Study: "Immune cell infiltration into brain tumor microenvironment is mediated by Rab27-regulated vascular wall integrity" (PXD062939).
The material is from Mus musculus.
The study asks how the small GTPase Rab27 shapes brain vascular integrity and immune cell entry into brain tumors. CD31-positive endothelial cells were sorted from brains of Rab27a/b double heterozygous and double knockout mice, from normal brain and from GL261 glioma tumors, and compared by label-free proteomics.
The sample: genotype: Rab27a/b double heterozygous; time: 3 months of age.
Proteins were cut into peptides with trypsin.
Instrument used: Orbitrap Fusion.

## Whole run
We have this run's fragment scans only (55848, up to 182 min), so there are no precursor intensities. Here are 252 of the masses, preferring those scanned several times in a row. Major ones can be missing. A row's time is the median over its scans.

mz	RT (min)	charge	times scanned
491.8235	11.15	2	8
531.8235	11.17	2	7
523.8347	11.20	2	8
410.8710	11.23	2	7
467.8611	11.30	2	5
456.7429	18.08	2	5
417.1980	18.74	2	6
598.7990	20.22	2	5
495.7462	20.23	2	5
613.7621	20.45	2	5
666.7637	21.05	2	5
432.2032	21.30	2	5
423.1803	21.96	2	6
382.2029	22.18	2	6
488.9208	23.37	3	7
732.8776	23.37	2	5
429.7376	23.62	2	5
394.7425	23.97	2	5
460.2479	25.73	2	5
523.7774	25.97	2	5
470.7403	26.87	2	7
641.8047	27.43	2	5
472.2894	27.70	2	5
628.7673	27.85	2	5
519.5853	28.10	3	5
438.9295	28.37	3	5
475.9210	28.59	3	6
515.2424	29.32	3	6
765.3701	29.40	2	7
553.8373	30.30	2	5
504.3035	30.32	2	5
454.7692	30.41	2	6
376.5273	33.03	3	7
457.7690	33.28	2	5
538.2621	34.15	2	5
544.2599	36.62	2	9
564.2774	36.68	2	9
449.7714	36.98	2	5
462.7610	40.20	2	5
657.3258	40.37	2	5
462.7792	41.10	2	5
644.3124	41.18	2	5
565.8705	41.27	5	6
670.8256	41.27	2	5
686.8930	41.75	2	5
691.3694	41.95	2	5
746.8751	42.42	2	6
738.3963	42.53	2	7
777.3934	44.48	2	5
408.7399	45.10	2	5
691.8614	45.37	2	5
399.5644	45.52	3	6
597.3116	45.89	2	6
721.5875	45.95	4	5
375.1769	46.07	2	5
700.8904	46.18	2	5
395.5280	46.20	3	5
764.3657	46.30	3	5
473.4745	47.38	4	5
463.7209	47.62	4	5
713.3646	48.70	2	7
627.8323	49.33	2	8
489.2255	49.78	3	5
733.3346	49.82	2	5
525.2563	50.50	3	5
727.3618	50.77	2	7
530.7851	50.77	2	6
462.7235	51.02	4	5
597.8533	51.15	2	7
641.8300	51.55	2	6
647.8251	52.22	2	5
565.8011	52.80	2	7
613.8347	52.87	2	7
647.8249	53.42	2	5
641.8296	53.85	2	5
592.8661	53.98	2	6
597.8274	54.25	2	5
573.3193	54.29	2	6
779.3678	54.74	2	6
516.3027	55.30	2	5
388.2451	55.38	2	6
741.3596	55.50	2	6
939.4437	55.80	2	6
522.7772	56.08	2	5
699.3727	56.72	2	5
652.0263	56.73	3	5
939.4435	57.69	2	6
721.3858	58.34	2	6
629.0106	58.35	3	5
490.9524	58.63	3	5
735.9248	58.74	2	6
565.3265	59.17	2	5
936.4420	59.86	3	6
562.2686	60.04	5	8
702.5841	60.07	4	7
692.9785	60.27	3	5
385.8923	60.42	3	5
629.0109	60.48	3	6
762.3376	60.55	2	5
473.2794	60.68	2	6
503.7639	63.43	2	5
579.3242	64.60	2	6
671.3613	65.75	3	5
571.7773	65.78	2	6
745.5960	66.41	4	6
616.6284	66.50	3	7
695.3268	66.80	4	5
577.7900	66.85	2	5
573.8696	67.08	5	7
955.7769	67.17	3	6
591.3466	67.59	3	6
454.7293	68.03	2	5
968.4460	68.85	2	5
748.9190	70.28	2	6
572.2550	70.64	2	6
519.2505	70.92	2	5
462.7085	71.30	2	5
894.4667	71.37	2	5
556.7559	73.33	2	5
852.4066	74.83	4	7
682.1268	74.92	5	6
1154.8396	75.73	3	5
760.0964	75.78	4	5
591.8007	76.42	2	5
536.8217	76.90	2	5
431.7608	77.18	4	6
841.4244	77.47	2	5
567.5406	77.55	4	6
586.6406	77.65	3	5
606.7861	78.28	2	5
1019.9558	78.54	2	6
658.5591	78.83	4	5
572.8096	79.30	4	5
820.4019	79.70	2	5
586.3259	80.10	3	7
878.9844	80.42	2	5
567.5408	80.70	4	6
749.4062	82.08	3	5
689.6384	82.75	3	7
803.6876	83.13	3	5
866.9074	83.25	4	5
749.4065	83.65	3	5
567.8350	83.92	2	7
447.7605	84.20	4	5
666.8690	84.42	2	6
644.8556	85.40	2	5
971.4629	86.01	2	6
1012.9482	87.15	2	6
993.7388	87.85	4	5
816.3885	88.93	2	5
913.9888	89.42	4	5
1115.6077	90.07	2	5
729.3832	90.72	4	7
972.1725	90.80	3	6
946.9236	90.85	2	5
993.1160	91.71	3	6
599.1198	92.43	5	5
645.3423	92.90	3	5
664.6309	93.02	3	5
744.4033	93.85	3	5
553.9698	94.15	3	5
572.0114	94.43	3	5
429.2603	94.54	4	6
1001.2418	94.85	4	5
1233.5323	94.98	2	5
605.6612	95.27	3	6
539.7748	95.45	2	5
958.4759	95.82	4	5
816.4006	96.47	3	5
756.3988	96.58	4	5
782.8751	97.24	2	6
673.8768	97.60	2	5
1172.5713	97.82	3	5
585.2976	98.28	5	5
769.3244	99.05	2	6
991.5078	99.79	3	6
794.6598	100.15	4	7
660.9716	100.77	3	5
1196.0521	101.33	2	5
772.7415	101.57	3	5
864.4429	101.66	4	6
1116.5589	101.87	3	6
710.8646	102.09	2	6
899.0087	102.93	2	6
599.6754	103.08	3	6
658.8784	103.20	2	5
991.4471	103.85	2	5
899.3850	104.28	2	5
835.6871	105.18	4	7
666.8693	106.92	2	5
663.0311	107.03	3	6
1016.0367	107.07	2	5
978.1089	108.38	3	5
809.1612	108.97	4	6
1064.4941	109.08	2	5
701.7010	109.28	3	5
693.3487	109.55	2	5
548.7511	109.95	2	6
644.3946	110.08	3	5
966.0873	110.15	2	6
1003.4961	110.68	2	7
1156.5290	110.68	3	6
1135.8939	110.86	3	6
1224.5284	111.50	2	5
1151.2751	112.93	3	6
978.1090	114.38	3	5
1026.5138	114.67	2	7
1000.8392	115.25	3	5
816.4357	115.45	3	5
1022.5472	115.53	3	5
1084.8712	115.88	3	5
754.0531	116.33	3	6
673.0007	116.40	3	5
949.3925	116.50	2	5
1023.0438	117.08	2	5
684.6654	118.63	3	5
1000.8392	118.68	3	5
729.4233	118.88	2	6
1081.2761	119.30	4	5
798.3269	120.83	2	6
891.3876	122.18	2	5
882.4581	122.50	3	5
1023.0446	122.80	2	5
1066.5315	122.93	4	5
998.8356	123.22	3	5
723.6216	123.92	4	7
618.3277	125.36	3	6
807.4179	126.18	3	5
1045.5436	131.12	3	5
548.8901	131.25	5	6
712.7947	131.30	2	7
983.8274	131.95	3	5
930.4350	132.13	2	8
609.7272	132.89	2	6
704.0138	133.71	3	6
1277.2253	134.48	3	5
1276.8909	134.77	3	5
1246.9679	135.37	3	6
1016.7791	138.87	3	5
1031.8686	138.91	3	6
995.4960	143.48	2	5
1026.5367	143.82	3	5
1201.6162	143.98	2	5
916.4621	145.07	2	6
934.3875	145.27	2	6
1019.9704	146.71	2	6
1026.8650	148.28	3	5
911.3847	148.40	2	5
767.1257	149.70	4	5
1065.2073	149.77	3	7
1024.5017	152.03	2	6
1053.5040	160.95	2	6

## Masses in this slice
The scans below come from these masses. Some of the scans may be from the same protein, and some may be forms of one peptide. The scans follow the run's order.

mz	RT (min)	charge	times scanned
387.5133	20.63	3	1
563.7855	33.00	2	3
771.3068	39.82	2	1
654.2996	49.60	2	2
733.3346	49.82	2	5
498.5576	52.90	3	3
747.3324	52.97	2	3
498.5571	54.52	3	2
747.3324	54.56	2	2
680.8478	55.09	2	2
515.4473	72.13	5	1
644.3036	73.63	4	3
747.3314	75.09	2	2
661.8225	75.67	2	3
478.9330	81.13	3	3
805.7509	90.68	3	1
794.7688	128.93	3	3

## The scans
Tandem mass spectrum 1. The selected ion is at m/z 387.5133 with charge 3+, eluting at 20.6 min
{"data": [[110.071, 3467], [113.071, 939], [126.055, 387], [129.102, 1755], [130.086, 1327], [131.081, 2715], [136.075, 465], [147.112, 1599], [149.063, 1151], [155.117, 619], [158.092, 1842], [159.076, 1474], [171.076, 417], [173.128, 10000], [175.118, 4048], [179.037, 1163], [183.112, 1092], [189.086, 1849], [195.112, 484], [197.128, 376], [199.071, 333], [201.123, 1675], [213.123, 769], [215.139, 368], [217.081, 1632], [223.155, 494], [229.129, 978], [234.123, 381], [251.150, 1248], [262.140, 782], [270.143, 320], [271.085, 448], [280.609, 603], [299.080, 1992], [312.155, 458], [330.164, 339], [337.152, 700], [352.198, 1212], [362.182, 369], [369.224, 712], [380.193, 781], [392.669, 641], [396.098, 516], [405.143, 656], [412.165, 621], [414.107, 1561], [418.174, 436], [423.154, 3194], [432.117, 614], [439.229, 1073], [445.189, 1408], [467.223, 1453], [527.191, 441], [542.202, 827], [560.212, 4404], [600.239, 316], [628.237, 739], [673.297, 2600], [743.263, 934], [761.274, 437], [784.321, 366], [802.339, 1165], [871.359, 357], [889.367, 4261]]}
Possible identities:
  ASLSELHC[+58.0055]DK, fairly high
Fragment matches:
* 147.112 = y1 +K
* 262.140 = y2 +D
* 423.154 = y3 +C[+58.0055]
* 560.212 = y4 +H
* 280.609 = y4(2+)
* 673.297 = y5 +L
* 337.152 = y5(2+)
* 802.339 = y6 +E
* 889.367 = y7 +S
* 445.189 = y7(2+)
* 159.076 = b2 +AS
* 129.102 = y1-18
* 130.086 = y1-17
* 405.143 = y3-18
* 542.202 = y4-18
* 784.321 = y6-18
* 392.669 = y6-18(2+)
* 871.359 = y7-18
* 131.081 = a2
* 312.155 = int LSE-18
* 330.164 = int LSE
* 362.182 = int ELH-18
* 380.193 = int ELH
* 412.165 = int LHC[+58.0055]
* 414.107 = int HC[+58.0055]D
* 467.223 = int SELH
* 527.191 = int LHC[+58.0055]D
* 110.071 = Imm-H

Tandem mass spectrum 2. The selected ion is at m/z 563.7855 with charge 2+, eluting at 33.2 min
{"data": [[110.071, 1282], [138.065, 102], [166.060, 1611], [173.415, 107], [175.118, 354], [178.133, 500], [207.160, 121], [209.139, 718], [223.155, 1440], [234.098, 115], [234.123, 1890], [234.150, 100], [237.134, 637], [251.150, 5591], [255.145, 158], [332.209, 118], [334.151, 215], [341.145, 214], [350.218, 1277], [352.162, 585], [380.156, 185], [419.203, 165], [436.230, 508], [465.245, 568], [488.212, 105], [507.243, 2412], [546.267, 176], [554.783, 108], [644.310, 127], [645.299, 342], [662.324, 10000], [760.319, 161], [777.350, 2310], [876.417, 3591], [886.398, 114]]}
Possible identities:
  LHVDPENFR, high
Fragment matches:
* 175.118 = y1 +R
* 436.230 = y3 +NF
* 662.324 = y5 +PE
* 777.350 = y6 +D
* 876.417 = y7 +V
* 507.243 = y8(2+) +H
* 251.150 = b2 +LH
* 350.218 = b3 +V
* 465.245 = b4 +D
* 419.203 = y3-17
* 644.310 = y5-18
* 645.299 = y5-17
* 760.319 = y6-17
* 332.209 = b3-18
* 223.155 = a2
* 554.783 = precursor-18(2+)
* 209.139 = int HV-28
* 237.134 = int HV
* 341.145 = int PEN
* 352.162 = int HVD
* 488.212 = int PENF
* 110.071 = Imm-H

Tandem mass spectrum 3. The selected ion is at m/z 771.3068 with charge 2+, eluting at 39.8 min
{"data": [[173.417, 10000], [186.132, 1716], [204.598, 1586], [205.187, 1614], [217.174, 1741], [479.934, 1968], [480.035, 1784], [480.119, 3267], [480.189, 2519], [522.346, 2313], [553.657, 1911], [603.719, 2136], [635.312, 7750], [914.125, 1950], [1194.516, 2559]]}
Possible identities:
  C[+58.0055]GEDEDTVPAEYR, low
Fragment matches:
* 635.312 = y5
* 1194.516 = y10

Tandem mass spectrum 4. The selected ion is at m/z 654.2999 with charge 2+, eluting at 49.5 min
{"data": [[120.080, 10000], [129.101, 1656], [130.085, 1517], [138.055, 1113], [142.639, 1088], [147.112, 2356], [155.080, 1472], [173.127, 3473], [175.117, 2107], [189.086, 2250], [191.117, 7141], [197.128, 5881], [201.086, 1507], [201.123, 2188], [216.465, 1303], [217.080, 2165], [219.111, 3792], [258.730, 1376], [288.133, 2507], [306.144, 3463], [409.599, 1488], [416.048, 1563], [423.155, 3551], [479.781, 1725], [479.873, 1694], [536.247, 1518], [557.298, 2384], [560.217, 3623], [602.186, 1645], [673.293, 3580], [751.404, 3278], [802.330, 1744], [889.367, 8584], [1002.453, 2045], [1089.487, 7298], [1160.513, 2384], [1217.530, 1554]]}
Relative to scan 1, the neutral mass is about 147.07 Da heavier. Shared peaks include scan 1's y1, y3, y4, y5, y6 and y7. Moved by the same mass: scan 1's b2 to 306.144 (b3 here).
Possible identities:
  FASLSELHC[+58.0055]DK, fairly high
Fragment matches:
* 147.112 = y1 +K
* 423.155 = y3 +C[+58.0055]D
* 560.217 = y4 +H
* 673.293 = y5 +L
* 802.330 = y6 +E
* 889.367 = y7 +S
* 1002.453 = y8 +L
* 1089.487 = y9 +S
* 1160.513 = y10 +A
* 219.111 = b2 +FA
* 306.144 = b3 +S
* 129.101 = y1-18
* 130.085 = y1-17
* 536.247 = y9-18(2+)
* 288.133 = b3-18
* 191.117 = a2
* 173.127 = int SL-28
* 189.086 = int SE-28
* 201.123 = int SL
* 217.080 = int SE
* 120.080 = Imm-F

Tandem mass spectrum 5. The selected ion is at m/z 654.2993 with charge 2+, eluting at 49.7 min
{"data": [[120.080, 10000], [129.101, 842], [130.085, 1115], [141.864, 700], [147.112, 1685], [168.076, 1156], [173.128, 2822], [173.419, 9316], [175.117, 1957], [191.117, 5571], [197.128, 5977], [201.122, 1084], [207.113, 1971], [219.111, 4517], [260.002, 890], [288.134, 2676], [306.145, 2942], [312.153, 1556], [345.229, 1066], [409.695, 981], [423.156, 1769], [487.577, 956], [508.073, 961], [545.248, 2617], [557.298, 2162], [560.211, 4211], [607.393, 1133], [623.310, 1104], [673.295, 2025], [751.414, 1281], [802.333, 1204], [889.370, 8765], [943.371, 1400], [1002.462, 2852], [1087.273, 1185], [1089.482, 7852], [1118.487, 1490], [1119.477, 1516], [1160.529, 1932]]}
The same precursor as scan 4 and at about the same time. The peaks in common include that scan's y3, y4, y5, y6, y7, y8, y9 and y10.
Possible identities:
  FASLSELHC[+58.0055]DK, fairly high
Fragment matches:
* 147.112 = y1 +K
* 423.156 = y3 +C[+58.0055]D
* 560.211 = y4 +H
* 673.295 = y5 +L
* 802.333 = y6 +E
* 889.370 = y7 +S
* 1002.462 = y8 +L
* 1089.482 = y9 +S
* 545.248 = y9(2+)
* 1160.529 = y10 +A
* 219.111 = b2 +FA
* 306.145 = b3 +S
* 129.101 = y1-18
* 130.085 = y1-17
* 288.134 = b3-18
* 191.117 = a2
* 173.128 = int SL-28
* 201.122 = int SL
* 120.080 = Imm-F

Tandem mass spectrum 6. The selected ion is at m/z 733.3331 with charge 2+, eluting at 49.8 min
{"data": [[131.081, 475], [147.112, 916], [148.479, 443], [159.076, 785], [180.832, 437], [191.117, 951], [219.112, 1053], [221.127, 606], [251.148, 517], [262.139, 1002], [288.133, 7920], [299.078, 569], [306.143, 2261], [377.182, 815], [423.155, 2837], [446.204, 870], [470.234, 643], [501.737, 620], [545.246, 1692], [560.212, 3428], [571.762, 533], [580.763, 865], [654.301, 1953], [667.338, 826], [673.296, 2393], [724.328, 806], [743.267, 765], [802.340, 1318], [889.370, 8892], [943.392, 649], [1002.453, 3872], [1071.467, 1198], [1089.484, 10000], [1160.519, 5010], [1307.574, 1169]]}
Compared with scan 4, the neutral mass is about 158.07 Da heavier. The peaks in common include that scan's y3, y4, y5, y6, y7, y8, y9 and y10. Shifted by that mass: that scan's b2 to 377.182 (b4 here).
Possible identities:
  GTFASLSELHC[+58.0055]DK, fairly high
Fragment matches:
* 147.112 = y1 +K
* 262.139 = y2 +D
* 423.155 = y3 +C[+58.0055]
* 560.212 = y4 +H
* 673.296 = y5 +L
* 802.340 = y6 +E
* 889.370 = y7 +S
* 1002.453 = y8 +L
* 501.737 = y8(2+)
* 1089.484 = y9 +S
* 545.246 = y9(2+)
* 1160.519 = y10 +A
* 580.763 = y10(2+)
* 1307.574 = y11 +F
* 654.301 = y11(2+)
* 159.076 = b2 +GT
* 306.143 = b3 +F
* 377.182 = b4 +A
* 1071.467 = y9-18
* 571.762 = y10-18(2+)
* 288.133 = b3-18
* 446.204 = b5-18
* 131.081 = a2
* 724.328 = precursor-18(2+)
* 191.117 = int FA-28
* 219.112 = int FA
* 251.148 = int LH
* 299.078 = int HC[+58.0055]

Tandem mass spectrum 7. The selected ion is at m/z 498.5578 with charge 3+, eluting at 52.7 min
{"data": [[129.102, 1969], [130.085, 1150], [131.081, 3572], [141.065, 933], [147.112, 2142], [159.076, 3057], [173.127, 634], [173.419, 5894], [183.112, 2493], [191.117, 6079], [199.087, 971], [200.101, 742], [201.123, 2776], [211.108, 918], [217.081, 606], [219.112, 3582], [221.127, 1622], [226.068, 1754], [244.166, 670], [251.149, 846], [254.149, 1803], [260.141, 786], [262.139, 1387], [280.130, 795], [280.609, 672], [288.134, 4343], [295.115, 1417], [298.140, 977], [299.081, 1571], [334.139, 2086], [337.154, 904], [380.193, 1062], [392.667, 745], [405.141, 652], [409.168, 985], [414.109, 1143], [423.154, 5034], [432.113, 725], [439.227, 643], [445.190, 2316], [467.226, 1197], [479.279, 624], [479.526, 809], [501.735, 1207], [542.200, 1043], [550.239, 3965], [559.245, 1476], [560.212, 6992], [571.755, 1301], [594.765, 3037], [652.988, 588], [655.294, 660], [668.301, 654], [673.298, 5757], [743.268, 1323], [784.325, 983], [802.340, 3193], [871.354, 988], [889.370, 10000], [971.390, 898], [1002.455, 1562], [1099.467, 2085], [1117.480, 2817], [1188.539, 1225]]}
Possible identities:
  GTFAS[+27.9949]LSELHC[+58.0055]DK, low
Fragment matches:
* 147.112 = y1 +K
* 262.139 = y2 +D
* 423.154 = y3 +C[+58.0055]
* 560.212 = y4 +H
* 280.609 = y4(2+)
* 673.298 = y5 +L
* 337.154 = y5(2+)
* 802.340 = y6 +E
* 889.370 = y7 +S
* 445.190 = y7(2+)
* 1002.455 = y8 +L
* 501.735 = y8(2+)
* 1117.480 = y9 +S[+27.9949]
* 559.245 = y9(2+)
* 1188.539 = y10 +A
* 594.765 = y10(2+)
* 668.301 = y11(2+) +F
* 159.076 = b2 +GT
* 129.102 = y1-18
* 130.085 = y1-17
* 405.141 = y3-18
* 542.200 = y4-18
* 655.294 = y5-18
* 784.325 = y6-18
* 392.667 = y6-18(2+)
* 871.354 = y7-18
* 1099.467 = y9-18
* 550.239 = y9-18(2+)
* 141.065 = b2-18
* 288.134 = b3-18
* 131.081 = a2
* 173.127 = int LS-28
* 183.112 = int LS-18
* 191.117 = int FA-28
* 201.123 = int LS
* 217.081 = int SE
* 219.112 = int FA
* 251.149 = int LH
* 299.081 = int HC[+58.0055]
* 334.139 = int FAS[+27.9949]
* 380.193 = int ELH
* 414.109 = int HC[+58.0055]D
* 467.226 = int SELH

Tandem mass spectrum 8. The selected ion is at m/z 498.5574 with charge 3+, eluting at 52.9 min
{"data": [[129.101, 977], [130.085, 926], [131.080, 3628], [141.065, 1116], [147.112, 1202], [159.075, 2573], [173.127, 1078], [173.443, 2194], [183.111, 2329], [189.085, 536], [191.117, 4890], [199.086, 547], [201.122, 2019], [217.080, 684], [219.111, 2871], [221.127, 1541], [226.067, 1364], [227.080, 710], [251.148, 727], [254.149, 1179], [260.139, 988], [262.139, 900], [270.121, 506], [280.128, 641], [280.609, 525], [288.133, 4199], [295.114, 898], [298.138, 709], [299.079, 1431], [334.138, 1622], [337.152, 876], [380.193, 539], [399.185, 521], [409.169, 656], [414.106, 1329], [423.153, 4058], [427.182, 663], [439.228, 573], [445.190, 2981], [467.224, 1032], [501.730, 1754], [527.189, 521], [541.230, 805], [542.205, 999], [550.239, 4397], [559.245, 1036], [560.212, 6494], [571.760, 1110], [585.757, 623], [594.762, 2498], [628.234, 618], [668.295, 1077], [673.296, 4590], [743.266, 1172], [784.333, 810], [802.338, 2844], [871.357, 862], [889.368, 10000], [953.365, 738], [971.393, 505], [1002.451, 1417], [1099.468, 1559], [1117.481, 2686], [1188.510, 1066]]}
Possible identities:
  GTFAS[+27.9949]LSELHC[+58.0055]DK, low
Fragment matches:
* 147.112 = y1 +K
* 262.139 = y2 +D
* 423.153 = y3 +C[+58.0055]
* 560.212 = y4 +H
* 280.609 = y4(2+)
* 673.296 = y5 +L
* 337.152 = y5(2+)
* 802.338 = y6 +E
* 889.368 = y7 +S
* 445.190 = y7(2+)
* 1002.451 = y8 +L
* 501.730 = y8(2+)
* 1117.481 = y9 +S[+27.9949]
* 559.245 = y9(2+)
* 1188.510 = y10 +A
* 594.762 = y10(2+)
* 668.295 = y11(2+) +F
* 159.075 = b2 +GT
* 129.101 = y1-18
* 130.085 = y1-17
* 542.205 = y4-18
* 784.333 = y6-18
* 871.357 = y7-18
* 1099.468 = y9-18
* 550.239 = y9-18(2+)
* 585.757 = y10-18(2+)
* 141.065 = b2-18
* 288.133 = b3-18
* 131.080 = a2
* 173.127 = int LS-28
* 183.111 = int LS-18
* 189.085 = int SE-28
* 191.117 = int FA-28
* 201.122 = int LS
* 217.080 = int SE
* 219.111 = int FA
* 251.148 = int LH
* 299.079 = int HC[+58.0055]
* 334.138 = int FAS[+27.9949]
* 380.193 = int ELH
* 414.106 = int HC[+58.0055]D
* 467.224 = int SELH
* 527.189 = int LHC[+58.0055]D

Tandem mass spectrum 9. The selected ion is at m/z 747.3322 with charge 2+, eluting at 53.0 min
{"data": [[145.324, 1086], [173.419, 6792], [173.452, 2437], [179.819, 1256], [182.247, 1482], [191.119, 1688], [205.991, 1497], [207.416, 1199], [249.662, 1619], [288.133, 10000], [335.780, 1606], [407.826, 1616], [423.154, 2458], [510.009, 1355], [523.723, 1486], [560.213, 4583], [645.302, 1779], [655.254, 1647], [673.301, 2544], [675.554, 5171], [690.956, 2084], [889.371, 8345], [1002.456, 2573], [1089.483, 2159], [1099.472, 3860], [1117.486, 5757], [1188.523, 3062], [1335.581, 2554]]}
Possible identities:
  GTFAS[+27.9949]LSELHC[+58.0055]DK, low
Fragment matches:
* 423.154 = y3 +C[+58.0055]DK
* 560.213 = y4 +H
* 673.301 = y5 +L
* 889.371 = y7 +SE
* 1002.456 = y8 +L
* 1117.486 = y9 +S[+27.9949]
* 1188.523 = y10 +A
* 1335.581 = y11 +F
* 1099.472 = y9-18
* 288.133 = b3-18

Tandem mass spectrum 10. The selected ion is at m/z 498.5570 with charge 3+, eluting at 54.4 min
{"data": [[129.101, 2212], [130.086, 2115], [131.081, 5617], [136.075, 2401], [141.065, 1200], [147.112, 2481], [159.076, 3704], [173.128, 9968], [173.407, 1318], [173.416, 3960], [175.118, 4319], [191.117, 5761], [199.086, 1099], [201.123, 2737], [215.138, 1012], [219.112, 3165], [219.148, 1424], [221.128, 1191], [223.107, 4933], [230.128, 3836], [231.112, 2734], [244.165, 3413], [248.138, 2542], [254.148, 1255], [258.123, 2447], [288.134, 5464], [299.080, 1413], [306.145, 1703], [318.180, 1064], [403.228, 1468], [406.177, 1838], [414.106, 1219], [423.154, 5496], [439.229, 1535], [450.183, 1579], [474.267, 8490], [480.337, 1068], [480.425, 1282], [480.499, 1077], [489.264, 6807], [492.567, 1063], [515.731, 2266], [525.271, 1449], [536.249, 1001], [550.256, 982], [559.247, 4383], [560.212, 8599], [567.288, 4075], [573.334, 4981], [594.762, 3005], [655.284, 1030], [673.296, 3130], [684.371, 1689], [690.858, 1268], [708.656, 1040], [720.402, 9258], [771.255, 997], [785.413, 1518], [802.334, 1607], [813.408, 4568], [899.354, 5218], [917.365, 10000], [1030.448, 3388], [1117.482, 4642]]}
Possible identities:
  GTFASLS[+27.9949]ELHC[+58.0055]DK, low
Fragment matches:
* 147.112 = y1 +K
* 423.154 = y3 +C[+58.0055]D
* 560.212 = y4 +H
* 673.296 = y5 +L
* 802.334 = y6 +E
* 917.365 = y7 +S[+27.9949]
* 1030.448 = y8 +L
* 515.731 = y8(2+)
* 1117.482 = y9 +S
* 559.247 = y9(2+)
* 594.762 = y10(2+) +A
* 159.076 = b2 +GT
* 306.145 = b3 +F
* 129.101 = y1-18
* 130.086 = y1-17
* 655.284 = y5-18
* 899.354 = y7-18
* 450.183 = y7-18(2+)
* 141.065 = b2-18
* 288.134 = b3-18
* 131.081 = a2
* 414.106 = int HC[+58.0055]D

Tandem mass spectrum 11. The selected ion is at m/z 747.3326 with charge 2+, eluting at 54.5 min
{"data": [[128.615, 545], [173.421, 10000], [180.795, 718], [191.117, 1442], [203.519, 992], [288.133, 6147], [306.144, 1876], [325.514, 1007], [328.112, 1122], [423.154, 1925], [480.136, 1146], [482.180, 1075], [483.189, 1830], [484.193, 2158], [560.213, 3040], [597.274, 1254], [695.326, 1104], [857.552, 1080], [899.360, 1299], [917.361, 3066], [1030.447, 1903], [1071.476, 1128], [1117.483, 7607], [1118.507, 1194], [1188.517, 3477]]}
Possible identities:
  GTFASLS[+27.9949]ELHC[+58.0055]DK, low
Fragment matches:
* 423.154 = y3 +C[+58.0055]DK
* 560.213 = y4 +H
* 917.361 = y7 +S[+27.9949]EL
* 1030.447 = y8 +L
* 1117.483 = y9 +S
* 1188.517 = y10 +A
* 306.144 = b3 +GTF
* 899.360 = y7-18
* 288.133 = b3-18

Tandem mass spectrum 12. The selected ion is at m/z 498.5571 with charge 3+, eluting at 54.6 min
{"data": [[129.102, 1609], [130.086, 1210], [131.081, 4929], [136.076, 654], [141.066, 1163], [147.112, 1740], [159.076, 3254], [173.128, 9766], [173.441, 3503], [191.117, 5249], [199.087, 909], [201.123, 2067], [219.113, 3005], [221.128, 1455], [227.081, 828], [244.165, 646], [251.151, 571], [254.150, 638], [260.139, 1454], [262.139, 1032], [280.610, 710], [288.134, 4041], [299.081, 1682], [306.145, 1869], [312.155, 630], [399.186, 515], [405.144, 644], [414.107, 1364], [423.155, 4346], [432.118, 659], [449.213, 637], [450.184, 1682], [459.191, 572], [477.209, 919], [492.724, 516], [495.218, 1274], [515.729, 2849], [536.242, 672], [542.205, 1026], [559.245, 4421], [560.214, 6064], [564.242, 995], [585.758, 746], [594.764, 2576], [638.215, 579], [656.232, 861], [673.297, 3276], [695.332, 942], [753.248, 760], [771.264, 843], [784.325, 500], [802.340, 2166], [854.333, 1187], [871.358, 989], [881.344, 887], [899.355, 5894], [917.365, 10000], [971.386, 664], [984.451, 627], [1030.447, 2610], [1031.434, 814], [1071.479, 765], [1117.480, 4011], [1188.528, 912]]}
Possible identities:
  GTFASLS[+27.9949]ELHC[+58.0055]DK, low
Fragment matches:
* 147.112 = y1 +K
* 262.139 = y2 +D
* 423.155 = y3 +C[+58.0055]
* 560.214 = y4 +H
* 280.610 = y4(2+)
* 673.297 = y5 +L
* 802.340 = y6 +E
* 917.365 = y7 +S[+27.9949]
* 459.191 = y7(2+)
* 1030.447 = y8 +L
* 515.729 = y8(2+)
* 1117.480 = y9 +S
* 559.245 = y9(2+)
* 1188.528 = y10 +A
* 594.764 = y10(2+)
* 159.076 = b2 +GT
* 306.145 = b3 +F
* 129.102 = y1-18
* 130.086 = y1-17
* 405.144 = y3-18
* 542.205 = y4-18
* 784.325 = y6-18
* 899.355 = y7-18
* 450.184 = y7-18(2+)
* 585.758 = y10-18(2+)
* 141.066 = b2-18
* 288.134 = b3-18
* 131.081 = a2
* 173.128 = int SL-28
* 191.117 = int FA-28
* 201.123 = int SL
* 219.113 = int FA
* 251.151 = int LH
* 299.081 = int HC[+58.0055]
* 414.107 = int HC[+58.0055]D
* 495.218 = int S[+27.9949]ELH

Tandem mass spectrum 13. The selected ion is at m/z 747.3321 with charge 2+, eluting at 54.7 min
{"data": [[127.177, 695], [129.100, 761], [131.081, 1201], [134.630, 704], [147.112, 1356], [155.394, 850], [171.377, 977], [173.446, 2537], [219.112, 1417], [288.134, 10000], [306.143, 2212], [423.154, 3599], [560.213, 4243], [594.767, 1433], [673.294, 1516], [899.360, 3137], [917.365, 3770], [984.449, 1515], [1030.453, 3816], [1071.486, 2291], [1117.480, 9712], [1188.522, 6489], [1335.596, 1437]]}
Possible identities:
  GTFASLS[+27.9949]ELHC[+58.0055]DK, low
Fragment matches:
* 147.112 = y1 +K
* 423.154 = y3 +C[+58.0055]D
* 560.213 = y4 +H
* 673.294 = y5 +L
* 917.365 = y7 +S[+27.9949]E
* 1030.453 = y8 +L
* 1117.480 = y9 +S
* 1188.522 = y10 +A
* 594.767 = y10(2+)
* 1335.596 = y11 +F
* 306.143 = b3 +GTF
* 129.100 = y1-18
* 899.360 = y7-18
* 288.134 = b3-18
* 131.081 = a2
* 219.112 = int FA

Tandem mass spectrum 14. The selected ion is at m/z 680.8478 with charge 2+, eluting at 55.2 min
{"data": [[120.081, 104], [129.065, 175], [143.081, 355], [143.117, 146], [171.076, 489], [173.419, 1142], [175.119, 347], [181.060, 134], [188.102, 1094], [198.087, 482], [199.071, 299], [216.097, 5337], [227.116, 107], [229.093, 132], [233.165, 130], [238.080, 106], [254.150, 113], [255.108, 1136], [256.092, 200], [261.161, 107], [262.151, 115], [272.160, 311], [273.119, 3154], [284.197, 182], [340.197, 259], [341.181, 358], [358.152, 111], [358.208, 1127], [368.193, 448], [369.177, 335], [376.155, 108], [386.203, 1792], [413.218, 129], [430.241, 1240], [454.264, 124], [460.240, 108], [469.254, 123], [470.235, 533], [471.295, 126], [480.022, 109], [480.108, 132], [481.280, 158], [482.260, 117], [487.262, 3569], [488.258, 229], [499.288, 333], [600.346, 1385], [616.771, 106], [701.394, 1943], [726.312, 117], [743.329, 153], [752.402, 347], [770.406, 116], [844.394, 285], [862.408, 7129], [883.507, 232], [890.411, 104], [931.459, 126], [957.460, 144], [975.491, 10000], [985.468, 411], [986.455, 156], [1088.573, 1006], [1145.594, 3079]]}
Possible identities:
  NTGIIC[+58.0055]TIGPASR, fairly high
Fragment matches:
* 175.119 = y1 +R
* 262.151 = y2 +S
* 430.241 = y4 +PA
* 487.262 = y5 +G
* 600.346 = y6 +I
* 701.394 = y7 +T
* 862.408 = y8 +C[+58.0055]
* 975.491 = y9 +I
* 1088.573 = y10 +I
* 1145.594 = y11 +G
* 216.097 = b2 +NT
* 273.119 = b3 +G
* 386.203 = b4 +I
* 499.288 = b5 +I
* 931.459 = b9
* 413.218 = y4-17
* 469.254 = y5-18
* 470.235 = y5-17
* 844.394 = y8-18
* 198.087 = b2-18
* 199.071 = b2-17
* 255.108 = b3-18
* 256.092 = b3-17
* 368.193 = b4-18
* 369.177 = b4-17
* 481.280 = b5-18
* 482.260 = b5-17
* 188.102 = a2
* 358.208 = a4
* 471.295 = a5
* 254.150 = int TGI-18
* 272.160 = int TGI
* 284.197 = int GII
* 376.155 = int IC[+58.0055]T

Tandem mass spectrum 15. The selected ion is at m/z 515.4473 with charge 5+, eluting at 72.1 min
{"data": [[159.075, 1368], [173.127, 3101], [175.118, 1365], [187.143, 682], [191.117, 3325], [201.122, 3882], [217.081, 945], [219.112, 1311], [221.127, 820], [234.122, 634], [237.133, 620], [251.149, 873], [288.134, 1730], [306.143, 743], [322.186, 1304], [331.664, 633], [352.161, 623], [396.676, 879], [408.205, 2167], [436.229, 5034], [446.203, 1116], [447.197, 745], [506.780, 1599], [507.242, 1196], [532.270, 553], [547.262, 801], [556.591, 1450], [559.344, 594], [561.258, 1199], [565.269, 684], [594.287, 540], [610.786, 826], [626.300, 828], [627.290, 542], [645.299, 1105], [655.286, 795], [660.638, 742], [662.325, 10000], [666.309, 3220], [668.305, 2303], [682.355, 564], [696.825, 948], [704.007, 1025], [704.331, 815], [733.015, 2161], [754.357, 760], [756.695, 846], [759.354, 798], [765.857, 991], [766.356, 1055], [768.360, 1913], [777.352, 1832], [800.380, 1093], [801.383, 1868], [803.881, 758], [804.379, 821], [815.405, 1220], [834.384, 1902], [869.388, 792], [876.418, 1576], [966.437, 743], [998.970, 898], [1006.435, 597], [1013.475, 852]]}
Relative to scan 2, this peptide measures about 1446.64 Da heavier. Recurring here: scan 2's y1, y3, y5, y6, y7 and y8(2+).
Possible identities:
  GTFASLSELHC[+58.0055]DKLHVDPENFR, fairly high
Fragment matches:
* 175.118 = y1 +R
* 322.186 = y2 +F
* 436.229 = y3 +N
* 565.269 = y4 +E
* 662.325 = y5 +P
* 331.664 = y5(2+)
* 777.352 = y6 +D
* 876.418 = y7 +V
* 1013.475 = y8 +H
* 507.242 = y8(2+)
* 765.857 = y12(2+)
* 834.384 = y13(2+) +H
* 556.591 = y13(3+)
* 594.287 = y14(3+) +L
* 998.970 = y16(2+) +SE
* 666.309 = y16(3+)
* 704.007 = y17(3+) +L
* 733.015 = y18(3+) +S
* 756.695 = y19(3+) +A
* 159.075 = b2 +GT
* 306.143 = b3 +F
* 800.380 = b21(3+)
* 547.262 = y4-18
* 645.299 = y5-17
* 759.354 = y6-18
* 288.134 = b3-18
* 446.203 = b5-18
* 173.127 = int SL-28
* 191.117 = int FA-28
* 201.122 = int SL
* 217.081 = int SE
* 219.112 = int FA
* 237.133 = int HV
* 251.149 = int LH
* 352.161 = int HVD
* 766.356 = y12(2+) iso1

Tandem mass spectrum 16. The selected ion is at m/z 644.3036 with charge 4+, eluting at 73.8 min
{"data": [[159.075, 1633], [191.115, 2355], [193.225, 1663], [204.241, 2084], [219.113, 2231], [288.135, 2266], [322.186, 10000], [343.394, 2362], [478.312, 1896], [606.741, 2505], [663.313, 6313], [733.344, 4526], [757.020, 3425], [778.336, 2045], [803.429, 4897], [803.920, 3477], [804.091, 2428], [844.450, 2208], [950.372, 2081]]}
Relative to scan 15, the neutral mass is about 0.99 Da heavier. The peaks in common include that scan's b2 and y2. Shifted by that mass, divided by the ion's charge: that scan's y5 to 663.313, y6 to 778.336, y18(3+) to 733.344, y19(3+) to 757.020.
Possible identities:
  GTFASLSELHC[+58.0055]DKLHVDPEN[+0.9840]FR, fairly high
Fragment matches:
* 322.186 = y2 +FR
* 219.113 = y3(2+) +N[+0.9840]
* 663.313 = y5 +PE
* 778.336 = y6 +D
* 733.344 = y18(3+)
* 757.020 = y19(3+) +A
* 159.075 = b2 +GT
* 288.135 = b3-18
* 478.312 = int KLHV

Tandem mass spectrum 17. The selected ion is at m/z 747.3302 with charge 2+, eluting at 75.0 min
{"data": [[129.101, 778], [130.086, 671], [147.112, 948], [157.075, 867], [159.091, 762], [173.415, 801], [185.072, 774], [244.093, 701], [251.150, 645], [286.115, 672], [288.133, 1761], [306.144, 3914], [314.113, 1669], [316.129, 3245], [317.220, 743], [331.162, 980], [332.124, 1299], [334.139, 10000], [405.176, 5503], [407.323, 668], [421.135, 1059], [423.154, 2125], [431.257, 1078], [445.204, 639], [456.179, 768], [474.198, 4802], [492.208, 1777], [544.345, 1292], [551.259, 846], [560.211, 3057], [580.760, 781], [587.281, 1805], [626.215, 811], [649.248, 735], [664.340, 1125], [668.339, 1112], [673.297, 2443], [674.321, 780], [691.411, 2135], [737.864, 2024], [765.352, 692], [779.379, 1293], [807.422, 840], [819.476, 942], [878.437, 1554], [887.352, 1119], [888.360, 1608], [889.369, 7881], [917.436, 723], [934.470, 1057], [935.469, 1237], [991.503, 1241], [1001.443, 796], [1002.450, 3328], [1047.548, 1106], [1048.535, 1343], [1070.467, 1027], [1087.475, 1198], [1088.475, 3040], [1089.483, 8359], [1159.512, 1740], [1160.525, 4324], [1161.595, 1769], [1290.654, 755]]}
Possible identities:
  [+27.9949]-GTFASLSELHC[+58.0055]DK, low
Fragment matches:
* 147.112 = y1 +K
* 423.154 = y3 +C[+58.0055]D
* 560.211 = y4 +H
* 673.297 = y5 +L
* 889.369 = y7 +SE
* 1002.450 = y8 +L
* 1089.483 = y9 +S
* 1160.525 = y10 +A
* 580.760 = y10(2+)
* 334.139 = b3 +[+27.9949]-GTF
* 405.176 = b4 +A
* 492.208 = b5 +S
* 129.101 = y1-18
* 130.086 = y1-17
* 316.129 = b3-18
* 474.198 = b5-18
* 587.281 = b6-18
* 306.144 = a3
* 251.150 = int LH

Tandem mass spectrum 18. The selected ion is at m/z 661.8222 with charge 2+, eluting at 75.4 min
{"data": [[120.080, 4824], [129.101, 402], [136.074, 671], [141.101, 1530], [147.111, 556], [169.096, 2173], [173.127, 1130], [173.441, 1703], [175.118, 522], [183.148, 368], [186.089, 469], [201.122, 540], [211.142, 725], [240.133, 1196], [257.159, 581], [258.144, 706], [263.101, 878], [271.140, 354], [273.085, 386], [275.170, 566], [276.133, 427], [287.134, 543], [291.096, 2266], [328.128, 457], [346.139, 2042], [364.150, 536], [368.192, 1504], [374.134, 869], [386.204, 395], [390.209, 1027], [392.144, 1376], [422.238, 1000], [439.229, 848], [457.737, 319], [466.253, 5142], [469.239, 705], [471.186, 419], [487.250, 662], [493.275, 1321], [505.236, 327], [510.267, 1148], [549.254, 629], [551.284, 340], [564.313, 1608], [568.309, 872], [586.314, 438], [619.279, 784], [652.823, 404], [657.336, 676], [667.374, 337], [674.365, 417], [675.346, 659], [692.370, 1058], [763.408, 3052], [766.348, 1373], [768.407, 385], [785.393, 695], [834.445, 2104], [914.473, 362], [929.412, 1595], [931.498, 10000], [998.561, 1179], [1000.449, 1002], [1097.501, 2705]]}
Possible identities:
  [+27.9949]-DFTPAAQAAFQK, fairly high
Fragment matches:
* 147.111 = y1 +K
* 275.170 = y2 +Q
* 422.238 = y3 +F
* 493.275 = y4 +A
* 564.313 = y5 +A
* 692.370 = y6 +Q
* 763.408 = y7 +A
* 834.445 = y8 +A
* 931.498 = y9 +P
* 466.253 = y9(2+)
* 291.096 = b2 +[+27.9949]-DF
* 392.144 = b3 +T
* 129.101 = y1-18
* 257.159 = y2-18
* 258.144 = y2-17
* 675.346 = y6-17
* 914.473 = y9-17
* 457.737 = y9-17(2+)
* 273.085 = b2-18
* 374.134 = b3-18
* 471.186 = b4-18
* 263.101 = a2
* 364.150 = a3
* 141.101 = int PA-28
* 169.096 = int PA
* 240.133 = int PAA
* 271.140 = int AAQ
* 276.133 = int FQ
* 368.192 = int PAAQ
* 439.229 = int PAAQA
* 510.267 = int PAAQAA
* 120.080 = Imm-F

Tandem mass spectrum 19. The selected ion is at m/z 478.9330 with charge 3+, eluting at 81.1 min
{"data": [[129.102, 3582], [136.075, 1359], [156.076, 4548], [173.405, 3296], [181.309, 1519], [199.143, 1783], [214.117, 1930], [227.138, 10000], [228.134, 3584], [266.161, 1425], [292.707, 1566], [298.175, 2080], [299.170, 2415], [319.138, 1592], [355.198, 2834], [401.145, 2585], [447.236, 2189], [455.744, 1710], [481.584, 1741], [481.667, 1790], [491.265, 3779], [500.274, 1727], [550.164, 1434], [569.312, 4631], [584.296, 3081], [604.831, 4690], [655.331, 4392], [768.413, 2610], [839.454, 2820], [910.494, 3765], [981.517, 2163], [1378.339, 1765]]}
Possible identities:
  [+27.9949]-VVAGVAAALAHKYH, fairly high
Fragment matches:
* 156.076 = y1 +H
* 319.138 = y2 +Y
* 447.236 = y3 +K
* 584.296 = y4 +H
* 655.331 = y5 +A
* 768.413 = y6 +L
* 839.454 = y7 +A
* 910.494 = y8 +A
* 455.744 = y8(2+)
* 981.517 = y9 +A
* 491.265 = y9(2+)
* 569.312 = y11(2+) +GV
* 604.831 = y12(2+) +A
* 227.138 = b2 +[+27.9949]-VV
* 298.175 = b3 +A
* 355.198 = b4 +G
* 199.143 = a2
* 214.117 = int AAA
* 228.134 = int VAG
* 266.161 = int HK
* 299.170 = int AGVA
* 136.075 = Imm-Y

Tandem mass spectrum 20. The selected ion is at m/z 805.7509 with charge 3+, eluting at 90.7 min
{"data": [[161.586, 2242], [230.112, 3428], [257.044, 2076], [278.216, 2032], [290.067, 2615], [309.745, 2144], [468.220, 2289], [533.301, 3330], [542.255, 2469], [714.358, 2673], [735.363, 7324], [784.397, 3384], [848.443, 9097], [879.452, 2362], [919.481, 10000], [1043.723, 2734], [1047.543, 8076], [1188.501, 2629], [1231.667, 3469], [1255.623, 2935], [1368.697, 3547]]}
Possible identities:
  KVEEEVINDQALQALSDSLGTR, fairly high
Fragment matches:
* 533.301 = y5
* 735.363 = y7 +SD
* 848.443 = y8 +L
* 919.481 = y9 +A
* 1047.543 = y10 +Q
* 1231.667 = y12 +AL
* 714.358 = b6
* 1255.623 = b11
* 1368.697 = b12 +L
* 784.397 = b14(2+) +QA

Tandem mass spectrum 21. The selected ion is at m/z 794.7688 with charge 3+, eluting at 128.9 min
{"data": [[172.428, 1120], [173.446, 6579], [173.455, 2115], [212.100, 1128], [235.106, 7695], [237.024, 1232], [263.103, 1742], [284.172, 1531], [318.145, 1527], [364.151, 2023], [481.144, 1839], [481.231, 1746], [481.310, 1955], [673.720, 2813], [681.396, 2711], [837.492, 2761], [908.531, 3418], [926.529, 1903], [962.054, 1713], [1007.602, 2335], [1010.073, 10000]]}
Possible identities:
  DFTPAAQAAFQKVVAGVAAALAHK, fairly high
Fragment matches:
* 284.172 = y2 +HK
* 681.396 = y7
* 837.492 = y9 +GV
* 908.531 = y10 +A
* 1007.602 = y11 +V
* 1010.073 = y21(2+)
* 673.720 = y21(3+)
* 263.103 = b2 +DF
* 364.151 = b3 +T
* 235.106 = a2

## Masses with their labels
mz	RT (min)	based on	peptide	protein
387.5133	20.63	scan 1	ASLSELHC[+58.0055]DK	Hbb-bs (or a close relative)
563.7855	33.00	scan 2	LHVDPENFR	Hbb-bs (or a close relative)
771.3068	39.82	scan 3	C[+58.0055]GEDEDTVPAEYR (uncertain)	Cast, if the peptide is right
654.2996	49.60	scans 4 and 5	FASLSELHC[+58.0055]DK	Hbb-bs (or a close relative)
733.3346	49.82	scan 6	GTFASLSELHC[+58.0055]DK	Hbb-bs (or a close relative)
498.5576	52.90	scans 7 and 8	GTFAS[+27.9949]LSELHC[+58.0055]DK (only a guess)	Hbb-bs (or a close relative), if the peptide is right
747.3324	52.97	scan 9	GTFAS[+27.9949]LSELHC[+58.0055]DK (only a guess)	Hbb-bs (or a close relative), if the peptide is right
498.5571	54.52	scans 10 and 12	GTFASLS[+27.9949]ELHC[+58.0055]DK (only a guess)	Hbb-bs (or a close relative), if the peptide is right
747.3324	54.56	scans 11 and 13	GTFASLS[+27.9949]ELHC[+58.0055]DK (only a guess)	Hbb-bs (or a close relative), if the peptide is right
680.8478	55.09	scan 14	NTGIIC[+58.0055]TIGPASR	Pkm
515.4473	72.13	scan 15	GTFASLSELHC[+58.0055]DKLHVDPENFR	Hbb-bs (or a close relative)
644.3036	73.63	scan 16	GTFASLSELHC[+58.0055]DKLHVDPEN[+0.9840]FR	Hbb-bs (or a close relative)
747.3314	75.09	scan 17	[+27.9949]-GTFASLSELHC[+58.0055]DK (only a guess)	Hbb-bs (or a close relative), if the peptide is right
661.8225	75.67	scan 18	[+27.9949]-DFTPAAQAAFQK	Hbb-bs (or a close relative)
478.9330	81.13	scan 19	[+27.9949]-VVAGVAAALAHKYH	Hbb-bs
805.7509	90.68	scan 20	KVEEEVINDQALQALSDSLGTR	Cast
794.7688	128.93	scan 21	DFTPAAQAAFQKVVAGVAAALAHK	Hbb-bs

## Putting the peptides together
- Scans 1, 2, 4, 5, 6, 15, 16, 18, 19 and 21: 8 peptides of Beta-globin (Hbb-bs, A8DUK4). These scans cover residues 84-105 and 122-147 of its 147 residues. 6 of the peptides could also come from a close relative. Scans 7, 8, 9, 10, 11, 12, 13 and 17 may belong here too.